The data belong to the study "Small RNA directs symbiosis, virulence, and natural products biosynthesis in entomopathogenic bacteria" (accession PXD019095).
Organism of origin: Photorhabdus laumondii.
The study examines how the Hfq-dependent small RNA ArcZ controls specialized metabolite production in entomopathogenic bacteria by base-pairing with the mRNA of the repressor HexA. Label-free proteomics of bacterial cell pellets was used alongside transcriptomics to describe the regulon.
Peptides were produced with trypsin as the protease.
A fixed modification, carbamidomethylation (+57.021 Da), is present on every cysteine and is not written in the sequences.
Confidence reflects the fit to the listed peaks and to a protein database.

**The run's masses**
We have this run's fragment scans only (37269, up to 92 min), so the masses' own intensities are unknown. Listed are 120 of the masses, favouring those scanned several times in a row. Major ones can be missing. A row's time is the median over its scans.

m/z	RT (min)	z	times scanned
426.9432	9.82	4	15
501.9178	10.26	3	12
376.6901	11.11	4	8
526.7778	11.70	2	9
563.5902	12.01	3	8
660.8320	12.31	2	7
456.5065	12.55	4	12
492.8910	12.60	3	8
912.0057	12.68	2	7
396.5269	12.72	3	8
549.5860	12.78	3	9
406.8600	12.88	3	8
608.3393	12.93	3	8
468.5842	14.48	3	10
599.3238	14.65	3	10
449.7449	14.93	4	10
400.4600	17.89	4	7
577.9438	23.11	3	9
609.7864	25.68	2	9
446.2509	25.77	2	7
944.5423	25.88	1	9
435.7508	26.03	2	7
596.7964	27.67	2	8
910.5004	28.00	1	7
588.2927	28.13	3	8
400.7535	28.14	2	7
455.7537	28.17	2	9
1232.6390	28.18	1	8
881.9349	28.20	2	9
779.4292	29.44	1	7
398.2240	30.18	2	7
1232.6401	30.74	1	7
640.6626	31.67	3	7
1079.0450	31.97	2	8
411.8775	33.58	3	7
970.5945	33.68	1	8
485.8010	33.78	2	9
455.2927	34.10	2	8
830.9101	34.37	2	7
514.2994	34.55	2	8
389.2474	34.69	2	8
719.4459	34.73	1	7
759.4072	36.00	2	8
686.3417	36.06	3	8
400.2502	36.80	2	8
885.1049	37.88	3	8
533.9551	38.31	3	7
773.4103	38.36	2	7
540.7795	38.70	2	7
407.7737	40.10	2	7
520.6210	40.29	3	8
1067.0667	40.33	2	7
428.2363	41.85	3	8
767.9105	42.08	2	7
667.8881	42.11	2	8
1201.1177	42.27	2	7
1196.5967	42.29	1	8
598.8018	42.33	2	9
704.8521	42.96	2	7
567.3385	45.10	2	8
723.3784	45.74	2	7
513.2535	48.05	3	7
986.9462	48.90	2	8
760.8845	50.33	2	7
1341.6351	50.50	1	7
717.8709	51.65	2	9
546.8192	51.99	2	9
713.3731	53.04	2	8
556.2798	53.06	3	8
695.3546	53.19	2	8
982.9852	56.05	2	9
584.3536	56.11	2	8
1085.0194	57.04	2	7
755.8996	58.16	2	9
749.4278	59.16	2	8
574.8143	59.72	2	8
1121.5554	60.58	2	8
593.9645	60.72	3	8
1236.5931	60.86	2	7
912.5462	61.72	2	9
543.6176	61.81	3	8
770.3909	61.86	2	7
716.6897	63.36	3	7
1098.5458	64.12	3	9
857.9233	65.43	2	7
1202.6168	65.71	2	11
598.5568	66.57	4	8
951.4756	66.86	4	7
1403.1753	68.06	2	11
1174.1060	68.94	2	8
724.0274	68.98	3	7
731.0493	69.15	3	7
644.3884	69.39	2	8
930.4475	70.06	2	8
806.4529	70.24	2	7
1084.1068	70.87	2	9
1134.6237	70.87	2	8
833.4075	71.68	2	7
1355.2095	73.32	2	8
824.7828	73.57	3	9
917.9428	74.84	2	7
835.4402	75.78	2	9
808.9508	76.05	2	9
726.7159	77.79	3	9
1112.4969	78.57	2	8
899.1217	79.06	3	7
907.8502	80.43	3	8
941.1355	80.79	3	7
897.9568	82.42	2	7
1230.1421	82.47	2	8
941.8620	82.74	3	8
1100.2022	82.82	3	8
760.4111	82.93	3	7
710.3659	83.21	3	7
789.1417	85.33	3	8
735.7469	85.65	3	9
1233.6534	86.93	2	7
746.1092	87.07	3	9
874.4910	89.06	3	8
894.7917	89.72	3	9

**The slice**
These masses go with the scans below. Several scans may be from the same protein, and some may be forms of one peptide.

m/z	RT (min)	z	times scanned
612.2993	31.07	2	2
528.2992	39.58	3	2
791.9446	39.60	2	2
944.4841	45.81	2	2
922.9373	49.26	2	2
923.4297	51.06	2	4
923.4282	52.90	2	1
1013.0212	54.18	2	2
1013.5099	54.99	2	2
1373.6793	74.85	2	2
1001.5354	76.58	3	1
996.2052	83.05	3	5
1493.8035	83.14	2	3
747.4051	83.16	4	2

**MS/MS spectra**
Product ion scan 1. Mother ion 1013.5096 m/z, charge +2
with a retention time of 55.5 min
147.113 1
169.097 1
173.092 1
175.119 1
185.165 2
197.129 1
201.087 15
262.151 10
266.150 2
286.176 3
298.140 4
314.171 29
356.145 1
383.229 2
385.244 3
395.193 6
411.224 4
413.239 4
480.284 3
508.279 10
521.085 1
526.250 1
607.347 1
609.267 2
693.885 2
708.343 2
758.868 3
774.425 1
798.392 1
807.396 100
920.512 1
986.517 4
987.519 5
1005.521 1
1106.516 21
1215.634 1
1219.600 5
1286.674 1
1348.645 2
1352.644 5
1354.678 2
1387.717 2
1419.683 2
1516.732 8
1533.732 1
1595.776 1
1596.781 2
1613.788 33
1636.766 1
Assignments: 169.097 [int PA] | 173.092 [a2] | 175.119 [y1] | 197.129 [int VP] | 201.087 [b2] | 262.151 [y2] | 266.150 [int PPA] | 286.176 [a3] | 298.140 [int PAE] | 314.171 [b3] | 385.244 [a4] | 395.193 [int PPAE] | 411.224 [int PAEI] | 413.239 [b4] | 508.279 [int PPAEI] | 607.347 [b6] | 609.267 [y5] | 708.343 [y6] | 758.868 [y14(2+)] | 798.392 [y15-H2O(2+)] | 920.512 [b9] | 1106.516 [y10] | 1348.645 [y12] | 1419.683 [y13] | 1516.732 [y14] | 1595.776 [y15-H2O] | 1596.781 [y15-H2O+i] | 1613.788 [y15]
Candidate sequences:
1. AEIVPPAEIPSDVVTMN(deam)SR 95%
Source protein: Regulator of nucleoside diphosphate kinase (rnk, A0A6L9JLE4)

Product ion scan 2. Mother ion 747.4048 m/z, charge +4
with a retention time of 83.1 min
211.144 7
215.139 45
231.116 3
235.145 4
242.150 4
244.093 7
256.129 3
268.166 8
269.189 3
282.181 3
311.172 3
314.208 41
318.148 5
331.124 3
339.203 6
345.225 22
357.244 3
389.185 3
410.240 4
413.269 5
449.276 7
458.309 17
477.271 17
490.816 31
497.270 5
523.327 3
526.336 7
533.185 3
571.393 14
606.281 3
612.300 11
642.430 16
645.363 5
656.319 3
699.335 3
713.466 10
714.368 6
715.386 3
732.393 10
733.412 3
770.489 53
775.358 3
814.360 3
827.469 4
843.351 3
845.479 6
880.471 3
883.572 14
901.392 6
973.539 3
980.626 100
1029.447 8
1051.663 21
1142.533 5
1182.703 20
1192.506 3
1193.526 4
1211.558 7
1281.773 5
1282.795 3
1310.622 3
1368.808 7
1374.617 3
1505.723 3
Assignments: 211.144 [int PL] | 215.139 [b2] | 231.116 [int VM] | 242.150 [int LQ] | 244.093 [int QD] | 256.129 [int PAS] | 268.166 [int PLG] | 282.181 [int APL] | 314.208 [b3] | 318.148 [int SVM] | 331.124 [int QDS] | 339.203 [int APLG] | 345.225 [y3] | 389.185 [int SVMA] | 410.240 [int PLGAA] | 449.276 [a4] | 458.309 [y4] | 477.271 [b4] | 490.816 [y10(2+)] | 497.270 [int PASLQ] | 523.327 [int PLGAAL] | 526.336 [y11(2+)] | 571.393 [y5] | 612.300 [int PASLQD] | 642.430 [y6] | 645.363 [b6] | 713.466 [y7] | 732.393 [b7] | 770.489 [y8] | 827.469 [b8-H2O] | 845.479 [b8] | 883.572 [y9] | 973.539 [b9] | 980.626 [y10] | 1051.663 [y11] | 1182.703 [y12] | 1281.773 [y13] | 1282.795 [y13+i] | 1368.808 [y14] | 1505.723 [b14]
Candidate sequences:
1. TLVYPASLQDSSDQLSVMAPLGAALLGLR 99%
Source protein: Regulator of nucleoside diphosphate kinase (rnk, A0A6L9JLE4)

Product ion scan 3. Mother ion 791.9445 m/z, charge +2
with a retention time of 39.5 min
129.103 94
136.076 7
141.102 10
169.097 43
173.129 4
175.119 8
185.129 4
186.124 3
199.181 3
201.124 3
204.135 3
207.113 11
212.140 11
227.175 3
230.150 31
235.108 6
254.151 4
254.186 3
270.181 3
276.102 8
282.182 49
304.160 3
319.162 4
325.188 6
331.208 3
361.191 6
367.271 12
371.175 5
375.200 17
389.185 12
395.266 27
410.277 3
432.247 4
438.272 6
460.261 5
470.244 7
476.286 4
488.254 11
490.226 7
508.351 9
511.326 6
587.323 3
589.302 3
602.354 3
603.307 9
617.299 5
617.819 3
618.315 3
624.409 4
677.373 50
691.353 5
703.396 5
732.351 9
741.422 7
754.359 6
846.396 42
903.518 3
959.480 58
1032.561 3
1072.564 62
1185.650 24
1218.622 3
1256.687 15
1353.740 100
Assignments: 141.102 [int PA-CO] | 169.097 [int PA] | 175.119 [y1] | 185.129 [int AI] | 199.181 [int II-CO] | 212.140 [b2-H2O] | 227.175 [int II] | 230.150 [b2] | 282.182 [int PAI] | 304.160 [y2] | 375.200 [y3] | 395.266 [int PAII] | 410.277 [int KPAI] | 490.226 [y4] | 508.351 [int PAIII] | 511.326 [b5] | 603.307 [y5] | 624.409 [b6] | 677.373 [y12(2+)] | 732.351 [y6] | 741.422 [y13(2+)] | 846.396 [y7] | 959.480 [y8] | 1072.564 [y9] | 1185.650 [y10] | 1256.687 [y11] | 1353.740 [y12]
Candidate sequences:
1. TKPAIIINELDAER 99%
Source protein: Regulator of nucleoside diphosphate kinase (rnk, A0A6L9JLE4)

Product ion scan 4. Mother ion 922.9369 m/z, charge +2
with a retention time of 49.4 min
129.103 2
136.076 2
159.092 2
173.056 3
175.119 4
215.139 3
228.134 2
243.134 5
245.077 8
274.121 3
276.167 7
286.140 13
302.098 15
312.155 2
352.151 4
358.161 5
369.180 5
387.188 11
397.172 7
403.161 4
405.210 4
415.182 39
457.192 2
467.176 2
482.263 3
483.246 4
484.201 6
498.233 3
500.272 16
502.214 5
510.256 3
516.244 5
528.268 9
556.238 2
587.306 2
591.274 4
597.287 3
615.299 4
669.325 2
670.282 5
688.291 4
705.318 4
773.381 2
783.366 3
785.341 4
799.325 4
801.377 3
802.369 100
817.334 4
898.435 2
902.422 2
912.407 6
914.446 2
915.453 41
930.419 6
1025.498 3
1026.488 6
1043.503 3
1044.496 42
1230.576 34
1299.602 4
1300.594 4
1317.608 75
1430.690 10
Assignments: 159.092 [W immonium] | 173.056 [int GD] | 175.119 [y1] | 215.139 [int EI-CO] | 243.134 [int EI] | 245.077 [int DE] | 274.121 [int SW] | 276.167 [y2] | 286.140 [b3] | 302.098 [int GDE] | 358.161 [int DEI] | 387.188 [a4] | 397.172 [b4-H2O] | 403.161 [int SWE] | 405.210 [y3] | 415.182 [b4] | 500.272 [a5] | 510.256 [b5-H2O] | 516.244 [y4-H2O] | 528.268 [b5] | 587.306 [a6] | 591.274 [y5] | 597.287 [b6-H2O] | 615.299 [b6] | 688.291 [y6-NH3] | 705.318 [y6] | 773.381 [a7] | 783.366 [b7-H2O] | 785.341 [y7-NH3] | 801.377 [b7] | 802.369 [y7] | 898.435 [y8-NH3] | 902.422 [a8] | 912.407 [b8-H2O] | 915.453 [y8] | 930.419 [b8] | 1025.498 [b9-H2O] | 1026.488 [y9-H2O] | 1043.503 [b9] | 1044.496 [y9] | 1230.576 [y10] | 1299.602 [y11-H2O] | 1300.594 [y11-H2O+i] | 1317.608 [y11] | 1430.690 [y12]
Candidate sequences:
1. IGDEISWELPNGEETR 99%
Source protein: Regulator of nucleoside diphosphate kinase (rnk, A0A6L9JLE4)

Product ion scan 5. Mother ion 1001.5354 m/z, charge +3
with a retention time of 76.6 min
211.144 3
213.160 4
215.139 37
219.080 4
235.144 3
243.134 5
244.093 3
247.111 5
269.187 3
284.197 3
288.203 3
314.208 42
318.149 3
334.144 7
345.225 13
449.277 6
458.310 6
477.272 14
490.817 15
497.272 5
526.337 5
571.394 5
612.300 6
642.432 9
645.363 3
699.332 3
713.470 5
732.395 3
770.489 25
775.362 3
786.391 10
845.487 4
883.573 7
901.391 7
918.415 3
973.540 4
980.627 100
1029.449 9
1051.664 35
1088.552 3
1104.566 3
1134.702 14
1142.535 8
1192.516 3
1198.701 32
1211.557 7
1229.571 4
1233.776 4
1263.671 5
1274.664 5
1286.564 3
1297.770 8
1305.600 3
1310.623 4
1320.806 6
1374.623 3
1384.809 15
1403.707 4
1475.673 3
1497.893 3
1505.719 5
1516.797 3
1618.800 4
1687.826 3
Compared with scan 2, the neutral mass is about 15.99 Da heavier. Recurring here: that scan's y6, y7, y8, y9, y10, y10(2+), y11 and y11(2+). Moved by the same mass: that scan's y12 to 1198.701, y13 to 1297.770, y14 to 1384.809.
Assignments: 211.144 [int PL] | 213.160 [int LV] | 215.139 [b2] | 219.080 [int M(ox)A] | 244.093 [int QD] | 247.111 [int VM(ox)] | 284.197 [int LLG] | 288.203 [y2] | 314.208 [b3] | 318.149 [int VM(ox)A] | 334.144 [int SVM(ox)] | 345.225 [y3] | 449.277 [a4] | 458.310 [y4] | 477.272 [b4] | 490.817 [y10(2+)] | 497.272 [int PASLQ] | 526.337 [y11(2+)] | 571.394 [y5] | 612.300 [int PASLQD] | 642.432 [y6] | 645.363 [b6] | 713.470 [y7] | 732.395 [b7] | 770.489 [y8] | 845.487 [b8] | 883.573 [y9] | 973.540 [b9] | 980.627 [y10] | 1051.664 [y11] | 1134.702 [y12-CH4SO] | 1198.701 [y12] | 1233.776 [y13-CH4SO] | 1263.671 [y25(2+)] | 1297.770 [y13] | 1320.806 [y14-CH4SO] | 1384.809 [y14] | 1497.893 [y15] | 1505.719 [b14] | 1618.800 [b15] | 1687.826 [b16-H2O]
Candidate sequences:
1. TLVYPASLQDSSDQLSVM(ox)APLGAALLGLR 99%
Source protein: Regulator of nucleoside diphosphate kinase (rnk, A0A6L9JLE4)

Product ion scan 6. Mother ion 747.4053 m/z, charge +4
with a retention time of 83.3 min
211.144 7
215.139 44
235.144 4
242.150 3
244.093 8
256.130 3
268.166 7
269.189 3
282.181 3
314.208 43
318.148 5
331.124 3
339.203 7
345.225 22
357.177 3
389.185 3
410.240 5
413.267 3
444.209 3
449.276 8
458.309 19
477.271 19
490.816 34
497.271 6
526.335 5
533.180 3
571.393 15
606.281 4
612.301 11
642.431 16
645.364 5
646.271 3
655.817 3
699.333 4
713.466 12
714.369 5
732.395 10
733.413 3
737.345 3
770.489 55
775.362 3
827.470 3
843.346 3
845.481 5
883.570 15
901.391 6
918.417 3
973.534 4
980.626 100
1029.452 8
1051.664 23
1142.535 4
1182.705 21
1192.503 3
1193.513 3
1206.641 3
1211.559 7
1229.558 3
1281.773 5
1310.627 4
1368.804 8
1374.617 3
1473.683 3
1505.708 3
The same precursor as scan 2 and at about the same time. Shared peaks include that scan's y9, y10, y10(2+), y11, y11(2+), y12, y13 and y14.
Assignments: 211.144 [int PL] | 215.139 [b2] | 242.150 [int LQ] | 244.093 [int QD] | 256.130 [int PAS] | 268.166 [int PLG] | 282.181 [int APL] | 314.208 [b3] | 318.148 [int SVM] | 331.124 [int QDS] | 339.203 [int APLG] | 345.225 [y3] | 357.177 [int LQD] | 389.185 [int SVMA] | 410.240 [int PLGAA] | 444.209 [int SLQD] | 449.276 [a4] | 458.309 [y4] | 477.271 [b4] | 490.816 [y10(2+)] | 497.271 [int PASLQ] | 526.335 [y11(2+)] | 571.393 [y5] | 612.301 [int PASLQD] | 642.431 [y6] | 645.364 [b6] | 713.466 [y7] | 732.395 [b7] | 770.489 [y8] | 827.470 [b8-H2O] | 845.481 [b8] | 883.570 [y9] | 973.534 [b9] | 980.626 [y10] | 1051.664 [y11] | 1182.705 [y12] | 1281.773 [y13] | 1368.804 [y14] | 1505.708 [b14]
Candidate sequences:
1. TLVYPASLQDSSDQLSVMAPLGAALLGLR 99%
Source protein: Regulator of nucleoside diphosphate kinase (rnk, A0A6L9JLE4)

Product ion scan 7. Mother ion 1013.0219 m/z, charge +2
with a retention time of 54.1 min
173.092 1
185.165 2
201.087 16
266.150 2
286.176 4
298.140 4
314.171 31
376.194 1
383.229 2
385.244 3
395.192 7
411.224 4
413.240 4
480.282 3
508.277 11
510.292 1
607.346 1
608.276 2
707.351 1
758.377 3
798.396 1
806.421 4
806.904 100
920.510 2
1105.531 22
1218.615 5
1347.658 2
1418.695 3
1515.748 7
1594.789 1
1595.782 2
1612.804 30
Against scan 1, the neutral mass is about 0.98 Da lighter. Recurring here: scan 1's b2, b3, b4, b6 and b9. Moved by the same mass, divided by the ion's charge: that scan's y10 to 1105.531, y12 to 1347.658, y13 to 1418.695, y14 to 1515.748, y14(2+) to 758.377.
Assignments: 173.092 [a2] | 201.087 [b2] | 266.150 [int PPA] | 286.176 [a3] | 298.140 [int PAE] | 314.171 [b3] | 376.194 [y3] | 385.244 [a4] | 395.192 [int PPAE] | 411.224 [int PAEI] | 413.240 [b4] | 508.277 [int PPAEI] | 510.292 [b5] | 607.346 [b6] | 608.276 [y5] | 707.351 [y6] | 758.377 [y14(2+)] | 798.396 [y15-NH3(2+)] | 806.421 [y7] | 806.904 [y15(2+)] | 920.510 [b9] | 1105.531 [y10] | 1218.615 [y11] | 1347.658 [y12] | 1418.695 [y13] | 1515.748 [y14] | 1594.789 [y15-H2O] | 1595.782 [y15-NH3] | 1612.804 [y15]
Candidate sequences:
1. AEIVPPAEIPSDVVTMNSR 99%
Source protein: Regulator of nucleoside diphosphate kinase (rnk, A0A6L9JLE4)

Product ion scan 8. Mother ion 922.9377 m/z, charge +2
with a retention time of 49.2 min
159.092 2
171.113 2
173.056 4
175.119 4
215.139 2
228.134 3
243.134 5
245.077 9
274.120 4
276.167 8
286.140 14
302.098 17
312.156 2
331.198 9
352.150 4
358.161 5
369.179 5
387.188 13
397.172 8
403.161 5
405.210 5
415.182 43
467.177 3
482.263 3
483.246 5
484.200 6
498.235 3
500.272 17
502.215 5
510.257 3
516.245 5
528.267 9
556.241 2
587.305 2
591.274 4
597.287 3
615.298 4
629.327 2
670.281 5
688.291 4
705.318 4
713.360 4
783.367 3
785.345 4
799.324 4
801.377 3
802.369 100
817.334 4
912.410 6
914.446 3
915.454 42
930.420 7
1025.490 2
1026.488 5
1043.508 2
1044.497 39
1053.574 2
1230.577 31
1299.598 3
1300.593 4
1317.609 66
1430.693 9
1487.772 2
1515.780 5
Same precursor as scan 4 and at about the same time. Recurring here: that scan's y5, y6, y7, y8, y9, y10, y11 and y12.
Assignments: 159.092 [W immonium] | 171.113 [b2] | 173.056 [int GD] | 175.119 [y1] | 215.139 [int EI-CO] | 243.134 [int EI] | 245.077 [int DE] | 274.120 [int SW] | 276.167 [y2] | 286.140 [b3] | 302.098 [int GDE] | 358.161 [int DEI] | 387.188 [a4] | 397.172 [b4-H2O] | 403.161 [int SWE] | 405.210 [y3] | 415.182 [b4] | 500.272 [a5] | 510.257 [b5-H2O] | 516.245 [y4-H2O] | 528.267 [b5] | 587.305 [a6] | 591.274 [y5] | 597.287 [b6-H2O] | 615.298 [b6] | 688.291 [y6-NH3] | 705.318 [y6] | 783.367 [b7-H2O] | 785.345 [y7-NH3] | 801.377 [b7] | 802.369 [y7] | 912.410 [b8-H2O] | 915.454 [y8] | 930.420 [b8] | 1025.490 [b9-H2O] | 1026.488 [y9-H2O] | 1043.508 [b9] | 1044.497 [y9] | 1230.577 [y10] | 1299.598 [y11-H2O] | 1300.593 [y11-NH3] | 1317.609 [y11] | 1430.693 [y12]
Candidate sequences:
1. IGDEISWELPNGEETR 99%
Source protein: Regulator of nucleoside diphosphate kinase (rnk, A0A6L9JLE4)

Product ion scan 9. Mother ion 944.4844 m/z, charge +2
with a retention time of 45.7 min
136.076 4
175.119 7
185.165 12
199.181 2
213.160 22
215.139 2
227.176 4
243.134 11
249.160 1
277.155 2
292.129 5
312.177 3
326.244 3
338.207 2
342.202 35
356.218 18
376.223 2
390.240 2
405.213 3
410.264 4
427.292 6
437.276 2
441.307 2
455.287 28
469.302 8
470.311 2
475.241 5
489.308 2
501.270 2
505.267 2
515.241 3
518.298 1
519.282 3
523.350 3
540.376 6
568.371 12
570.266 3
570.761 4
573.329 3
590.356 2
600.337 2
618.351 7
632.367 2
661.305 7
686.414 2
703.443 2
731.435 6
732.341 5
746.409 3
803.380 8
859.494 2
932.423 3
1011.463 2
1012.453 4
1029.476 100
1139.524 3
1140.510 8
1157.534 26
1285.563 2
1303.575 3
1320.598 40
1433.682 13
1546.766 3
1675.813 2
Assignments: 136.076 [Y immonium] | 175.119 [y1] | 185.165 [a2] | 199.181 [int LL-CO] | 213.160 [b2] | 215.139 [int LE-CO] | 227.176 [int LL] | 243.134 [int LE] | 249.160 [int LY-CO] | 277.155 [int LY] | 292.129 [int YQ] | 312.177 [y2] | 338.207 [int LEL-H2O] | 342.202 [b3] | 356.218 [int LEL] | 390.240 [int LLY] | 405.213 [int LYQ] | 427.292 [a4] | 437.276 [b4-H2O] | 455.287 [b4] | 469.302 [int LELL] | 470.311 [int LELL+i] | 475.241 [y3] | 515.241 [y9(2+)] | 518.298 [int LLYQ] | 519.282 [int ELLY] | 540.376 [a5] | 568.371 [b5] | 570.266 [y10-H2O(2+)] | 570.761 [y10-NH3(2+)] | 661.305 [y5] | 703.443 [a6] | 731.435 [b6] | 732.341 [y6] | 803.380 [y7] | 859.494 [b7] | 932.423 [y8] | 1011.463 [y9-H2O] | 1012.453 [y9-NH3] | 1029.476 [y9] | 1139.524 [y10-H2O] | 1140.510 [y10-NH3] | 1157.534 [y10] | 1303.575 [y11-NH3] | 1320.598 [y11] | 1433.682 [y12] | 1546.766 [y13] | 1675.813 [y14]
Candidate sequences:
1. VLELLYQPEAAGEYHR 99%
Source protein: Regulator of nucleoside diphosphate kinase (rnk, A0A6L9JLE4)

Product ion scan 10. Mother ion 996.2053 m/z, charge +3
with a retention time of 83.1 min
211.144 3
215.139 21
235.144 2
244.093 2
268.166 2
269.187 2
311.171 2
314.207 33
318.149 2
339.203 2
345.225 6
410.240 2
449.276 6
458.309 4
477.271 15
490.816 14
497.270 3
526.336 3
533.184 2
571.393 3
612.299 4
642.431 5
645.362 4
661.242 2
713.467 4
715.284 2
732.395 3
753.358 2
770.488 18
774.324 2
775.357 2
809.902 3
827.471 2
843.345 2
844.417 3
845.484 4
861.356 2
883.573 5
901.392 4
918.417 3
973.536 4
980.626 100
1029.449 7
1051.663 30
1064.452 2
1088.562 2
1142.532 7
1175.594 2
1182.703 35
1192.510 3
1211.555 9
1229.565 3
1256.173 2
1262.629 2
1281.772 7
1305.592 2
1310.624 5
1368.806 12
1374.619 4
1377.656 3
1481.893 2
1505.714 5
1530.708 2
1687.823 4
The same neutral mass as scan 6, at another charge and at about the same time. Shared peaks include that scan's y9, y10, y10(2+), y11, y11(2+), y12, y13 and y14.
Assignments: 211.144 [int PL] | 215.139 [b2] | 244.093 [int QD] | 268.166 [int PLG] | 314.207 [b3] | 318.149 [int SVM] | 339.203 [int APLG] | 345.225 [y3] | 410.240 [int PLGAA] | 449.276 [a4] | 458.309 [y4] | 477.271 [b4] | 490.816 [y10(2+)] | 497.270 [int PASLQ] | 526.336 [y11(2+)] | 571.393 [y5] | 612.299 [int PASLQD] | 642.431 [y6] | 645.362 [b6] | 713.467 [y7] | 732.395 [b7] | 770.488 [y8] | 827.471 [b8-H2O] | 845.484 [b8] | 883.573 [y9] | 973.536 [b9] | 980.626 [y10] | 1051.663 [y11] | 1088.562 [b10] | 1175.594 [b11] | 1182.703 [y12] | 1262.629 [b12] | 1281.772 [y13] | 1368.806 [y14] | 1377.656 [b13] | 1481.893 [y15] | 1505.714 [b14] | 1687.823 [b16-H2O]
Candidate sequences:
1. TLVYPASLQDSSDQLSVMAPLGAALLGLR 99%
Source protein: Regulator of nucleoside diphosphate kinase (rnk, A0A6L9JLE4)

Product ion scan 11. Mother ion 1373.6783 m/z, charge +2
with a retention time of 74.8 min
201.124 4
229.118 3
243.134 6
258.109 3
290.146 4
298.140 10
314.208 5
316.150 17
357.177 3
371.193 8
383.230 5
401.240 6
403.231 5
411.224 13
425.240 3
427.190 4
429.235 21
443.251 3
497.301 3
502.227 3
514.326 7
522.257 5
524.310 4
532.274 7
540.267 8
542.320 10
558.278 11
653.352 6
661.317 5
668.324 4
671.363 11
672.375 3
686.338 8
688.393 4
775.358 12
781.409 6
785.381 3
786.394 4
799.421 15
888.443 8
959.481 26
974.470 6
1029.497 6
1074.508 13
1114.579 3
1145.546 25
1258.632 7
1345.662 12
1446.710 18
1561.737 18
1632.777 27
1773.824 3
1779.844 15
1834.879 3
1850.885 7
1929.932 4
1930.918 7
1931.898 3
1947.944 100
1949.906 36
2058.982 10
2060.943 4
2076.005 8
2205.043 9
Assignments: 201.124 [a2] | 229.118 [b2] | 243.134 [int LE] | 258.109 [int EQ] | 290.146 [y2] | 298.140 [b3-H2O] | 314.208 [int SLL] | 316.150 [b3] | 357.177 [int LNE] | 371.193 [int LEQ] | 401.240 [a4] | 403.231 [y3] | 411.224 [b4-H2O] | 429.235 [b4] | 443.251 [int SLLE] | 502.227 [int PAFAD] | 514.326 [a5] | 524.310 [b5-H2O] | 532.274 [y4] | 542.320 [b5] | 653.352 [b6-H2O] | 661.317 [y5] | 671.363 [b6] | 672.375 [b6+i] | 775.358 [y6] | 781.409 [b7-H2O] | 799.421 [b7] | 888.443 [y7] | 959.481 [y8] | 974.470 [y18(2+)] | 1029.497 [y19-H2O(2+)] | 1074.508 [y9] | 1114.579 [b10] | 1145.546 [y10] | 1258.632 [y11] | 1345.662 [y12] | 1446.710 [y13] | 1561.737 [y14] | 1632.777 [y15] | 1779.844 [y16] | 1850.885 [y17] | 1929.932 [y18-H2O] | 1930.918 [y18-NH3] | 1931.898 [y18-NH3+i] | 1947.944 [y18] | 2058.982 [y19-NH3] | 2076.005 [y19] | 2205.043 [y20]
Candidate sequences:
1. LDSLLEQPAFADTSIADALNEELDR 99%
Source protein: Regulator of nucleoside diphosphate kinase (rnk, A0A6L9JLE4)

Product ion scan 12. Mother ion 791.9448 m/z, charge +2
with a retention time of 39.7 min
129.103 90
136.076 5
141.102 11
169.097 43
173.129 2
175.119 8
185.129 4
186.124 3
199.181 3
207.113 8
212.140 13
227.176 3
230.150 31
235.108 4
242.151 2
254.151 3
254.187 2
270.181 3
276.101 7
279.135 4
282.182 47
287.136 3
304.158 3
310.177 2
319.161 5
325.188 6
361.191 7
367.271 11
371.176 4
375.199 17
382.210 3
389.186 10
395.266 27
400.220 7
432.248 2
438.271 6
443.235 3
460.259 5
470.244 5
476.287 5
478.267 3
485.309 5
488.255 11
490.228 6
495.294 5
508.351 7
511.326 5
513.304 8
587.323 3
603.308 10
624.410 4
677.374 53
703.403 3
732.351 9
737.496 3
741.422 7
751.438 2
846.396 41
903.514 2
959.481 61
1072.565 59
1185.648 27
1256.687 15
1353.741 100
The same precursor as scan 3 and at about the same time. The peaks in common include scan 3's y7, y8, y9, y10, y11, y12, y12(2+) and y13(2+).
Assignments: 141.102 [int PA-CO] | 169.097 [int PA] | 175.119 [y1] | 185.129 [int AI] | 199.181 [int II-CO] | 212.140 [b2-H2O] | 227.176 [int II] | 230.150 [b2] | 282.182 [int PAI] | 287.136 [y2-NH3] | 310.177 [b3-NH3] | 375.199 [y3] | 395.266 [int PAII] | 490.228 [y4] | 508.351 [int PAIII] | 511.326 [b5] | 603.308 [y5] | 624.410 [b6] | 677.374 [y12(2+)] | 732.351 [y6] | 737.496 [b7] | 741.422 [y13(2+)] | 846.396 [y7] | 959.481 [y8] | 1072.565 [y9] | 1185.648 [y10] | 1256.687 [y11] | 1353.741 [y12]
Candidate sequences:
1. TKPAIIINELDAER 99%
Source protein: Regulator of nucleoside diphosphate kinase (rnk, A0A6L9JLE4)

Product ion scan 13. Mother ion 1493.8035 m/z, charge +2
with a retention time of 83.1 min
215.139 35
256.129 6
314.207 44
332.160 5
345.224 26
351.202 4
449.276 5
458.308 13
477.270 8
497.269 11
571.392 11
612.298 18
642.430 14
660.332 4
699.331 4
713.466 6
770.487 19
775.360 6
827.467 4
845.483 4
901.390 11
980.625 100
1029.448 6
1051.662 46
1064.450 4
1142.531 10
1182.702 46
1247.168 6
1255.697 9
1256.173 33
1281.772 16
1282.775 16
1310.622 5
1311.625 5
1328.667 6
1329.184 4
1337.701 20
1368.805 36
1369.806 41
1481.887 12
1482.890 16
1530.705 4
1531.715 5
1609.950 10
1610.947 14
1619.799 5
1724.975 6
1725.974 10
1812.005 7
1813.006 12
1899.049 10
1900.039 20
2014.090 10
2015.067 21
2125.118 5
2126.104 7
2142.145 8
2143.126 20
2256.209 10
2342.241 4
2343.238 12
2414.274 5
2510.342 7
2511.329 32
The same neutral mass as scan 6, at another charge and at about the same time. The peaks in common include scan 6's y6, y7, y8, y10, y11, y12, y13 and y14.
Assignments: 215.139 [b2] | 256.129 [int PAS] | 314.207 [b3] | 332.160 [int YPA] | 345.224 [y3] | 449.276 [a4] | 458.308 [y4] | 477.270 [b4] | 497.269 [int PASLQ] | 571.392 [y5] | 612.298 [int PASLQD] | 642.430 [y6] | 713.466 [y7] | 770.487 [y8] | 827.467 [b8-H2O] | 845.483 [b8] | 980.625 [y10] | 1051.662 [y11] | 1182.702 [y12] | 1281.772 [y13] | 1282.775 [y13+i] | 1368.805 [y14] | 1369.806 [y14+i] | 1481.887 [y15] | 1482.890 [y15+i] | 1609.950 [y16] | 1610.947 [y16+i] | 1724.975 [y17] | 1725.974 [y17+i] | 1812.005 [y18] | 1813.006 [y18+i] | 1899.049 [y19] | 1900.039 [y19+i] | 2342.241 [y23] | 2510.342 [y25]
Candidate sequences:
1. TLVYPASLQDSSDQLSVMAPLGAALLGLR 99%
Source protein: Regulator of nucleoside diphosphate kinase (rnk, A0A6L9JLE4)

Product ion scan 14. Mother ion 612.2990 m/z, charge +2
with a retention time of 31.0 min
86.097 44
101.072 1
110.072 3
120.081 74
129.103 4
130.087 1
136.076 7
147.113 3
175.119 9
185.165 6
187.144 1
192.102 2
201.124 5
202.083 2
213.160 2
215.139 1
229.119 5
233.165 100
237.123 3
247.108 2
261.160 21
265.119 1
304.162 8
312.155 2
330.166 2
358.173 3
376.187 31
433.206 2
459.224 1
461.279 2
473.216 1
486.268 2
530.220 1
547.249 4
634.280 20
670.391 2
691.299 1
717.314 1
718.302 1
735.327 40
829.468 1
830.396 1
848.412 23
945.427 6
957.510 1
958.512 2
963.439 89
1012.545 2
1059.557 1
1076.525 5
Assignments: 86.097 [L/I immonium] | 120.081 [F immonium] | 175.119 [y1] | 187.144 [int LT-CO] | 201.124 [int ID-CO] | 202.083 [int SN] | 215.139 [int LT] | 229.119 [int ID] | 233.165 [a2] | 261.160 [b2] | 304.162 [y2] | 312.155 [int DLT-H2O] | 330.166 [int DLT] | 358.173 [b3-H2O] | 376.187 [b3] | 433.206 [y3] | 473.216 [y8-H2O(2+)] | 530.220 [y4-NH3] | 547.249 [y4] | 634.280 [y5] | 717.314 [y6-H2O] | 718.302 [y6-NH3] | 735.327 [y6] | 830.396 [y7-H2O] | 848.412 [y7] | 945.427 [y8-H2O] | 963.439 [y8] | 1076.525 [y9]
Candidate sequences:
1. FIDLTSNEER 99%
Source protein: Regulator of nucleoside diphosphate kinase (rnk, A0A6L9JLE4)

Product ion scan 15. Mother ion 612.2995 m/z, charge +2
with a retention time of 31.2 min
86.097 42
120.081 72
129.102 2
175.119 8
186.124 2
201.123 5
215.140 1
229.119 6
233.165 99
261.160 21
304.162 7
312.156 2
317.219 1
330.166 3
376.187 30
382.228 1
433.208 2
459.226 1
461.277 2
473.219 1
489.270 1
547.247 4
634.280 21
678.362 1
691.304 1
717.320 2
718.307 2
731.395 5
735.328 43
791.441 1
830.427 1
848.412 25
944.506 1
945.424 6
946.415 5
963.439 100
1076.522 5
The same precursor as scan 14 and at about the same time. Shared peaks include that scan's y2, y3, y4, y5, y6, y7, y8 and y9.
Assignments: 86.097 [L/I immonium] | 120.081 [F immonium] | 175.119 [y1] | 201.123 [int ID-CO] | 215.140 [int LT] | 229.119 [int ID] | 233.165 [a2] | 261.160 [b2] | 304.162 [y2] | 312.156 [int DLT-H2O] | 330.166 [int DLT] | 376.187 [b3] | 433.208 [y3] | 461.277 [a4] | 473.219 [y8-H2O(2+)] | 489.270 [b4] | 547.247 [y4] | 634.280 [y5] | 717.320 [y6-H2O] | 718.307 [y6-NH3] | 735.328 [y6] | 848.412 [y7] | 945.424 [y8-H2O] | 946.415 [y8-NH3] | 963.439 [y8] | 1076.522 [y9]
Candidate sequences:
1. FIDLTSNEER 99%
Source protein: Regulator of nucleoside diphosphate kinase (rnk, A0A6L9JLE4)
Looks chimeric with: VKHPSEIVNVGDEIAVK, charge 3, m/z 612.01; its peaks: 317.219 [y3] | 678.362 [b6] | 731.395 [y7] | 791.441 [b7] | 944.506 [y9]

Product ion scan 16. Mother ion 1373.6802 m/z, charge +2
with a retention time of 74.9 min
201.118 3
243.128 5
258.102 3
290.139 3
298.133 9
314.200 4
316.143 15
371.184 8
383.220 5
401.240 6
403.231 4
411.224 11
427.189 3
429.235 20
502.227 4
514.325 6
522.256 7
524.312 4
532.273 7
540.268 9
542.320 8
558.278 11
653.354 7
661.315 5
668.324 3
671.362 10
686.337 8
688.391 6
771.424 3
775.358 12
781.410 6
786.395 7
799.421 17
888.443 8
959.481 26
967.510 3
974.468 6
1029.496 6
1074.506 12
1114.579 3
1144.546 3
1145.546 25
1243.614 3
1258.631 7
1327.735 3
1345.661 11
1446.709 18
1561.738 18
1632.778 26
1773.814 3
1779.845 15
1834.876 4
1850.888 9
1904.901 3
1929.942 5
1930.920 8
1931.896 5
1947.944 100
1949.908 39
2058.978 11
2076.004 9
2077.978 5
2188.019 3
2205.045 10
The same precursor as scan 11 and at about the same time. Shared peaks include scan 11's y14, y15, y16, y17, y18, y18(2+), y19 and y20.
Assignments: 401.240 [a4] | 403.231 [y3] | 411.224 [b4-H2O] | 429.235 [b4] | 502.227 [int PAFAD] | 514.325 [a5] | 524.312 [b5-H2O] | 532.273 [y4] | 542.320 [b5] | 653.354 [b6-H2O] | 661.315 [y5] | 671.362 [b6] | 771.424 [a7] | 775.358 [y6] | 781.410 [b7-H2O] | 799.421 [b7] | 888.443 [y7] | 959.481 [y8] | 967.510 [b9] | 974.468 [y18(2+)] | 1029.496 [y19-H2O(2+)] | 1074.506 [y9] | 1114.579 [b10] | 1145.546 [y10] | 1258.631 [y11] | 1345.661 [y12] | 1446.709 [y13] | 1561.738 [y14] | 1632.778 [y15] | 1779.845 [y16] | 1850.888 [y17] | 1930.920 [y18-NH3] | 1931.896 [y18-NH3+i] | 1947.944 [y18] | 2058.978 [y19-NH3] | 2076.004 [y19] | 2188.019 [y20-NH3] | 2205.045 [y20]
Candidate sequences:
1. LDSLLEQPAFADTSIADALNEELDR 99%
Source protein: Regulator of nucleoside diphosphate kinase (rnk, A0A6L9JLE4)

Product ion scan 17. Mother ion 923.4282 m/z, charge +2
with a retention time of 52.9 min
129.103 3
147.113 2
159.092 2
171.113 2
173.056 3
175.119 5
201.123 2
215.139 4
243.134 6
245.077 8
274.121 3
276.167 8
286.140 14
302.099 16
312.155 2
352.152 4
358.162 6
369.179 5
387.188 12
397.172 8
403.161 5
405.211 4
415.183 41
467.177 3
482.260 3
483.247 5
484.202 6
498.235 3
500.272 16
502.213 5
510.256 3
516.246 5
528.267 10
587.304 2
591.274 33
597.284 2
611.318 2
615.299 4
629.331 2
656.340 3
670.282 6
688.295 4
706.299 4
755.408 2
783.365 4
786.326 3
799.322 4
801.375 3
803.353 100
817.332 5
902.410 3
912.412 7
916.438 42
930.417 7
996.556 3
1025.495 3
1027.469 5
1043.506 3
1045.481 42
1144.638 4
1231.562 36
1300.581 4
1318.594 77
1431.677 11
Relative to scan 8, this peptide measures about 0.98 Da heavier. Shared peaks include that scan's b6, b7, b8, b9, y1, y2, y3 and y5. Moved by the same mass: scan 8's y6 to 706.299, y7 to 803.353, y8 to 916.438, y9 to 1045.481, y10 to 1231.562.
Assignments: 159.092 [W immonium] | 171.113 [b2] | 173.056 [int GD] | 175.119 [y1] | 201.123 [int IS] | 215.139 [int EI-CO] | 243.134 [int EI] | 245.077 [int DE] | 274.121 [int SW] | 276.167 [y2] | 286.140 [b3] | 302.099 [int GDE] | 358.162 [int DEI] | 387.188 [a4] | 397.172 [b4-H2O] | 403.161 [int SWE] | 405.211 [y3] | 415.183 [b4] | 500.272 [a5] | 510.256 [b5-H2O] | 516.246 [y4-H2O] | 528.267 [b5] | 587.304 [a6] | 591.274 [y5] | 597.284 [b6-H2O] | 615.299 [b6] | 688.295 [y6-H2O] | 706.299 [y6] | 783.365 [b7-H2O] | 786.326 [y7-NH3] | 801.375 [b7] | 803.353 [y7] | 912.412 [b8-H2O] | 916.438 [y8] | 930.417 [b8] | 1025.495 [b9-H2O] | 1027.469 [y9-H2O] | 1043.506 [b9] | 1045.481 [y9] | 1231.562 [y10] | 1300.581 [y11-H2O] | 1318.594 [y11] | 1431.677 [y12]
Candidate sequences:
1. IGDEISWELPN(deam)GEETR 99%
Source protein: Regulator of nucleoside diphosphate kinase (rnk, A0A6L9JLE4)

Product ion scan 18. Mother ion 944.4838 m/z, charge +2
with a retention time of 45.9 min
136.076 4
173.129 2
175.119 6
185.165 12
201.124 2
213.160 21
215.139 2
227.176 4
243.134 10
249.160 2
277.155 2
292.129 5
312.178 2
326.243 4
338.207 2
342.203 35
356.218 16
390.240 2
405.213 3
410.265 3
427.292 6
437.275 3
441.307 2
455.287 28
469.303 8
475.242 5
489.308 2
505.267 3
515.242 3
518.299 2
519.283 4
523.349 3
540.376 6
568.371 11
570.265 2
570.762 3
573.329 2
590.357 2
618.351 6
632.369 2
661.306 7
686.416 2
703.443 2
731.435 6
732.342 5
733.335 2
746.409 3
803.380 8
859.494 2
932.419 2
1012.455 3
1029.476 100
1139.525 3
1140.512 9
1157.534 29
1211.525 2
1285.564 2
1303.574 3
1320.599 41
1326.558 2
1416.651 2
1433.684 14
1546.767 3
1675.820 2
Same precursor as scan 9 and at about the same time. Shared peaks include that scan's y8, y9, y9(2+), y10, y11, y12, y13 and y14.
Assignments: 136.076 [Y immonium] | 175.119 [y1] | 185.165 [a2] | 213.160 [b2] | 215.139 [int LE-CO] | 227.176 [int LL] | 243.134 [int LE] | 249.160 [int LY-CO] | 277.155 [int LY] | 292.129 [int YQ] | 312.178 [y2] | 338.207 [int LEL-H2O] | 342.203 [b3] | 356.218 [int LEL] | 390.240 [int LLY] | 405.213 [int LYQ] | 427.292 [a4] | 437.275 [b4-H2O] | 455.287 [b4] | 469.303 [int LELL] | 475.242 [y3] | 515.242 [y9(2+)] | 518.299 [int LLYQ] | 519.283 [int ELLY] | 540.376 [a5] | 568.371 [b5] | 570.265 [y10-H2O(2+)] | 570.762 [y10-NH3(2+)] | 661.306 [y5] | 703.443 [a6] | 731.435 [b6] | 732.342 [y6] | 733.335 [y6+i] | 803.380 [y7] | 859.494 [b7] | 932.419 [y8] | 1012.455 [y9-NH3] | 1029.476 [y9] | 1139.525 [y10-H2O] | 1140.512 [y10-NH3] | 1157.534 [y10] | 1303.574 [y11-NH3] | 1320.599 [y11] | 1416.651 [y12-NH3] | 1433.684 [y12] | 1546.767 [y13] | 1675.820 [y14]
Candidate sequences:
1. VLELLYQPEAAGEYHR 99%
Source protein: Regulator of nucleoside diphosphate kinase (rnk, A0A6L9JLE4)

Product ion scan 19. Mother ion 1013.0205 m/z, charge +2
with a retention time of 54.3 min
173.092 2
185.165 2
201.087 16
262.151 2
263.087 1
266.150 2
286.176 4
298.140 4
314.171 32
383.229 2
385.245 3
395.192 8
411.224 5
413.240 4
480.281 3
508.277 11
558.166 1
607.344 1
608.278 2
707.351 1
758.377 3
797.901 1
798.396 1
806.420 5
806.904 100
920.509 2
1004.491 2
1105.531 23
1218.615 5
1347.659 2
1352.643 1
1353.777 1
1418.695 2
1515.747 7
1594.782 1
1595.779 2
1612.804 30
The same precursor as scan 7 and at about the same time. Recurring here: that scan's y10, y11, y12, y13, y14, y14(2+), y15 and y15(2+).
Assignments: 173.092 [a2] | 201.087 [b2] | 262.151 [y2] | 266.150 [int PPA] | 286.176 [a3] | 298.140 [int PAE] | 314.171 [b3] | 385.245 [a4] | 395.192 [int PPAE] | 411.224 [int PAEI] | 413.240 [b4] | 508.277 [int PPAEI] | 607.344 [b6] | 608.278 [y5] | 707.351 [y6] | 758.377 [y14(2+)] | 797.901 [y15-H2O(2+)] | 798.396 [y15-NH3(2+)] | 806.420 [y7] | 806.904 [y15(2+)] | 920.509 [b9] | 1105.531 [y10] | 1218.615 [y11] | 1347.659 [y12] | 1418.695 [y13] | 1515.747 [y14] | 1594.782 [y15-H2O] | 1595.779 [y15-NH3] | 1612.804 [y15]
Candidate sequences:
1. AEIVPPAEIPSDVVTMNSR 99%
Source protein: Regulator of nucleoside diphosphate kinase (rnk, A0A6L9JLE4)

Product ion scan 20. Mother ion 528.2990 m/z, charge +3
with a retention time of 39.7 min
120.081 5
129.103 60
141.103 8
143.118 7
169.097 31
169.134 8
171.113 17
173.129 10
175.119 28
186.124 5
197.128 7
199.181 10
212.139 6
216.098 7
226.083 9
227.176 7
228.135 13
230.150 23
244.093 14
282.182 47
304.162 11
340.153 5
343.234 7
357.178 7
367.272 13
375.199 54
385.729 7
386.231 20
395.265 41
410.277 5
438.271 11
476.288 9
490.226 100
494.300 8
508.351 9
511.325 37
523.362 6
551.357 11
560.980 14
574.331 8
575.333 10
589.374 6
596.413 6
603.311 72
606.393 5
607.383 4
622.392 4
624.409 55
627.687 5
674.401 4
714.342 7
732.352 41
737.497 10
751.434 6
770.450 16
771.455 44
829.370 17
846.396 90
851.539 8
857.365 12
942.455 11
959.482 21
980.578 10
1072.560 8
Same neutral mass as scan 12, at another charge and at about the same time. The peaks in common include that scan's y1, y3, y4, y5, y6, y7, y8 and y9.
Assignments: 141.103 [int PA-CO] | 169.097 [int PA] | 175.119 [y1] | 199.181 [int II-CO] | 212.139 [b2-H2O] | 216.098 [int NE-CO] | 226.083 [int NE-H2O] | 227.176 [int II] | 228.135 [int IN] | 230.150 [b2] | 244.093 [int NE] | 282.182 [int PAI] | 304.162 [y2] | 357.178 [int INE] | 375.199 [y3] | 395.265 [int PAII] | 410.277 [int KPAI] | 490.226 [y4] | 494.300 [b5-NH3] | 508.351 [int PAIII] | 511.325 [b5] | 596.413 [a6] | 603.311 [y5] | 606.393 [b6-H2O] | 607.383 [b6-NH3] | 622.392 [int PAIIIN] | 624.409 [b6] | 714.342 [y6-H2O] | 732.352 [y6] | 737.497 [b7] | 829.370 [y7-NH3] | 846.396 [y7] | 851.539 [b8] | 942.455 [y8-NH3] | 959.482 [y8] | 980.578 [b9] | 1072.560 [y9]
Candidate sequences:
1. TKPAIIINELDAER 98%
Source protein: Regulator of nucleoside diphosphate kinase (rnk, A0A6L9JLE4)

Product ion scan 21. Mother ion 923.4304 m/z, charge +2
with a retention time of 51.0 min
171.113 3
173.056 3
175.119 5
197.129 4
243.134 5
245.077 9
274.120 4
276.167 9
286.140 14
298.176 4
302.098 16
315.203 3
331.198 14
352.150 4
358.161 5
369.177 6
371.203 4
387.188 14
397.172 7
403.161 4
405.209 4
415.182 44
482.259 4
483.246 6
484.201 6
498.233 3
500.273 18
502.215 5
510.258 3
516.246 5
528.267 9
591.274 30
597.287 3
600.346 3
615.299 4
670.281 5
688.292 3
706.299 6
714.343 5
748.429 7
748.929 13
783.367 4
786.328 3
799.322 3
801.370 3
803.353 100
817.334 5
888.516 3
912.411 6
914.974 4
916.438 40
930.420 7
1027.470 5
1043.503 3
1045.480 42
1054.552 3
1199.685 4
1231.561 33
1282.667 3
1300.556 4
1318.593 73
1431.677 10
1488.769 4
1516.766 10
Same precursor as scan 17, but 2 min earlier. Recurring here: scan 17's y5, y6, y7, y8, y9, y10, y11 and y12.
Assignments: 171.113 [b2] | 173.056 [int GD] | 175.119 [y1] | 243.134 [int EI] | 245.077 [int DE] | 274.120 [int SW] | 276.167 [y2] | 286.140 [b3] | 302.098 [int GDE] | 358.161 [int DEI] | 387.188 [a4] | 397.172 [b4-H2O] | 403.161 [int SWE] | 405.209 [y3] | 415.182 [b4] | 500.273 [a5] | 510.258 [b5-H2O] | 516.246 [y4-H2O] | 528.267 [b5] | 591.274 [y5] | 597.287 [b6-H2O] | 615.299 [b6] | 688.292 [y6-H2O] | 706.299 [y6] | 783.367 [b7-H2O] | 786.328 [y7-NH3] | 803.353 [y7] | 912.411 [b8-H2O] | 916.438 [y8] | 930.420 [b8] | 1027.470 [y9-H2O] | 1043.503 [b9] | 1045.480 [y9] | 1231.561 [y10] | 1318.593 [y11] | 1431.677 [y12]
Candidate sequences:
1. IGDEISWELPN(deam)GEETR 99%
Source protein: Regulator of nucleoside diphosphate kinase (rnk, A0A6L9JLE4)

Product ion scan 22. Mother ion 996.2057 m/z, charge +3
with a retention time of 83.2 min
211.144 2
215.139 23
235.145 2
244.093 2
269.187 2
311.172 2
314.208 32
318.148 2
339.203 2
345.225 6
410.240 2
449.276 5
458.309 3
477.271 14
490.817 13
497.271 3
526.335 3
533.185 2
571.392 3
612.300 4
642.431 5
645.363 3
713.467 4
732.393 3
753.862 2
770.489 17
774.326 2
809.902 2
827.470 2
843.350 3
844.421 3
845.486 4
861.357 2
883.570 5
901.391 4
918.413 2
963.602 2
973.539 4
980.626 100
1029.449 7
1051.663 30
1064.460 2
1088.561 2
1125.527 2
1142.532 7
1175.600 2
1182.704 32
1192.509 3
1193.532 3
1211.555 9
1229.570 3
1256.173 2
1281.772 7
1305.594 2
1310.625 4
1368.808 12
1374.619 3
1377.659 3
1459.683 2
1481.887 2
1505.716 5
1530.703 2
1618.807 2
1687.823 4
The same precursor as scan 10 and at about the same time. Shared peaks include scan 10's y10, y10(2+), y11, y11(2+), y12, y13, y14 and y15.
Assignments: 211.144 [int PL] | 215.139 [b2] | 244.093 [int QD] | 314.208 [b3] | 318.148 [int SVM] | 339.203 [int APLG] | 345.225 [y3] | 410.240 [int PLGAA] | 449.276 [a4] | 458.309 [y4] | 477.271 [b4] | 490.817 [y10(2+)] | 497.271 [int PASLQ] | 526.335 [y11(2+)] | 571.392 [y5] | 612.300 [int PASLQD] | 642.431 [y6] | 645.363 [b6] | 713.467 [y7] | 732.393 [b7] | 770.489 [y8] | 827.470 [b8-H2O] | 883.570 [y9] | 963.602 [y10-NH3] | 973.539 [b9] | 980.626 [y10] | 1051.663 [y11] | 1088.561 [b10] | 1175.600 [b11] | 1182.704 [y12] | 1281.772 [y13] | 1368.808 [y14] | 1377.659 [b13] | 1481.887 [y15] | 1505.716 [b14] | 1618.807 [b15] | 1687.823 [b16-H2O]
Candidate sequences:
1. TLVYPASLQDSSDQLSVMAPLGAALLGLR 99%
Source protein: Regulator of nucleoside diphosphate kinase (rnk, A0A6L9JLE4)

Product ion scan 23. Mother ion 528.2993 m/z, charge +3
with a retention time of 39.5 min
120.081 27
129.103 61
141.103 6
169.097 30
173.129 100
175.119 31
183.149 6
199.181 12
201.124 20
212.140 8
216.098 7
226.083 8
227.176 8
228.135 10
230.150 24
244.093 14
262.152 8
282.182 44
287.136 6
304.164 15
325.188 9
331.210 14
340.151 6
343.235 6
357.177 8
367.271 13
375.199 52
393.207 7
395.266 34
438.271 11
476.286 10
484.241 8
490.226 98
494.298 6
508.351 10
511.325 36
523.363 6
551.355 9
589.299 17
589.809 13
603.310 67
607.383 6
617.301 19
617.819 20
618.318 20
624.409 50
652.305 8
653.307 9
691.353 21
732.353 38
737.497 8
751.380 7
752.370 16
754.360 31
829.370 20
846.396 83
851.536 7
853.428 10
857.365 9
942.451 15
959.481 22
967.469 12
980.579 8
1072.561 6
Same precursor as scan 20 and at about the same time. The peaks in common include scan 20's y2, y3, y4, y5, y6, y7, y8 and y9.
Assignments: 141.103 [int PA-CO] | 169.097 [int PA] | 175.119 [y1] | 199.181 [int II-CO] | 212.140 [b2-H2O] | 216.098 [int NE-CO] | 226.083 [int NE-H2O] | 227.176 [int II] | 228.135 [int IN] | 230.150 [b2] | 244.093 [int NE] | 282.182 [int PAI] | 287.136 [y2-NH3] | 304.164 [y2] | 357.177 [int INE] | 375.199 [y3] | 395.266 [int PAII] | 490.226 [y4] | 494.298 [b5-NH3] | 508.351 [int PAIII] | 511.325 [b5] | 603.310 [y5] | 607.383 [b6-NH3] | 624.409 [b6] | 732.353 [y6] | 737.497 [b7] | 829.370 [y7-NH3] | 846.396 [y7] | 851.536 [b8] | 942.451 [y8-NH3] | 959.481 [y8] | 980.579 [b9] | 1072.561 [y9]
Candidate sequences:
1. TKPAIIINELDAER 95%
Source protein: Regulator of nucleoside diphosphate kinase (rnk, A0A6L9JLE4)
Looks chimeric with: SIFGPLNVHGNDGVR, charge 3, m/z 527.94; its peaks: 201.124 [b2] | 331.210 [y3] | 617.301 [y6] | 754.360 [y7] | 853.428 [y8] | 967.469 [y9]

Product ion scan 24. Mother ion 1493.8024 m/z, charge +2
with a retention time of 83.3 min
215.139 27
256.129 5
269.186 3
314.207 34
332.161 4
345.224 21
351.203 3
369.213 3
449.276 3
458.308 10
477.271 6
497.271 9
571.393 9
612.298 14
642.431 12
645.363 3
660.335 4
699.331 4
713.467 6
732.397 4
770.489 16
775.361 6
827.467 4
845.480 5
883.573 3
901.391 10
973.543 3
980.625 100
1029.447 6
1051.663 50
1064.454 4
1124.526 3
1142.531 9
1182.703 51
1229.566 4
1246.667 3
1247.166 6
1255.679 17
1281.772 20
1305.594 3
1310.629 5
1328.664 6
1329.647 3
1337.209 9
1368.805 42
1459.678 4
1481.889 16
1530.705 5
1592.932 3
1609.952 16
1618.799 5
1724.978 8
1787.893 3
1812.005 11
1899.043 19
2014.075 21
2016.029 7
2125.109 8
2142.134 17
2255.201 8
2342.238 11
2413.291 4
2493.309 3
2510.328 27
The same neutral mass as scan 2, in a different charge state and at about the same time. The peaks in common include that scan's y7, y8, y9, y10, y11, y12, y13 and y14.
Assignments: 215.139 [b2] | 256.129 [int PAS] | 314.207 [b3] | 332.161 [int YPA] | 345.224 [y3] | 369.213 [int PASL] | 449.276 [a4] | 458.308 [y4] | 477.271 [b4] | 497.271 [int PASLQ] | 571.393 [y5] | 612.298 [int PASLQD] | 642.431 [y6] | 645.363 [b6] | 713.467 [y7] | 732.397 [b7] | 770.489 [y8] | 827.467 [b8-H2O] | 845.480 [b8] | 883.573 [y9] | 973.543 [b9] | 980.625 [y10] | 1051.663 [y11] | 1182.703 [y12] | 1246.667 [y25-H2O(2+)] | 1247.166 [y25-NH3(2+)] | 1255.679 [y25(2+)] | 1281.772 [y13] | 1337.209 [y26(2+)] | 1368.805 [y14] | 1481.889 [y15] | 1592.932 [y16-NH3] | 1609.952 [y16] | 1618.799 [b15] | 1724.978 [y17] | 1812.005 [y18] | 1899.043 [y19] | 2014.075 [y20] | 2125.109 [y21-NH3] | 2142.134 [y21] | 2255.201 [y22] | 2342.238 [y23] | 2413.291 [y24] | 2493.309 [y25-NH3] | 2510.328 [y25]
Candidate sequences:
1. TLVYPASLQDSSDQLSVMAPLGAALLGLR 99%
Source protein: Regulator of nucleoside diphosphate kinase (rnk, A0A6L9JLE4)

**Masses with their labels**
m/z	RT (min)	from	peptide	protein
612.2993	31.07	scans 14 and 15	FIDLTSNEER	rnk
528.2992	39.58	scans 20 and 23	TKPAIIINELDAER	rnk
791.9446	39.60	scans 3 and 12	TKPAIIINELDAER	rnk
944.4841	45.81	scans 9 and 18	VLELLYQPEAAGEYHR	rnk
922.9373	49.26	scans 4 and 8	IGDEISWELPNGEETR	rnk
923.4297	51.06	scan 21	IGDEISWELPN(deam)GEETR	rnk
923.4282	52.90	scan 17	IGDEISWELPN(deam)GEETR	rnk
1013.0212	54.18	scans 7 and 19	AEIVPPAEIPSDVVTMNSR	rnk
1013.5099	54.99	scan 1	AEIVPPAEIPSDVVTMN(deam)SR	rnk
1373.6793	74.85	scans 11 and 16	LDSLLEQPAFADTSIADALNEELDR	rnk
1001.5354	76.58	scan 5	TLVYPASLQDSSDQLSVM(ox)APLGAALLGLR	rnk
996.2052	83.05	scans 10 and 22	TLVYPASLQDSSDQLSVMAPLGAALLGLR	rnk
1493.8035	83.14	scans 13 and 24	TLVYPASLQDSSDQLSVMAPLGAALLGLR	rnk
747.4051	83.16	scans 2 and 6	TLVYPASLQDSSDQLSVMAPLGAALLGLR	rnk

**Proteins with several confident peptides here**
- Scans 1, 2, 3, 4, 5, 6, 7, 8, 9, 10, 11, 12, 13, 14, 15, 16, 17, 18, 19, 20, 21, 22, 23 and 24: 7 peptides of Regulator of nucleoside diphosphate kinase (rnk, A0A6L9JLE4). These scans cover residues 2-59, 62-71, 74-118 and 121-136 of its 136 residues.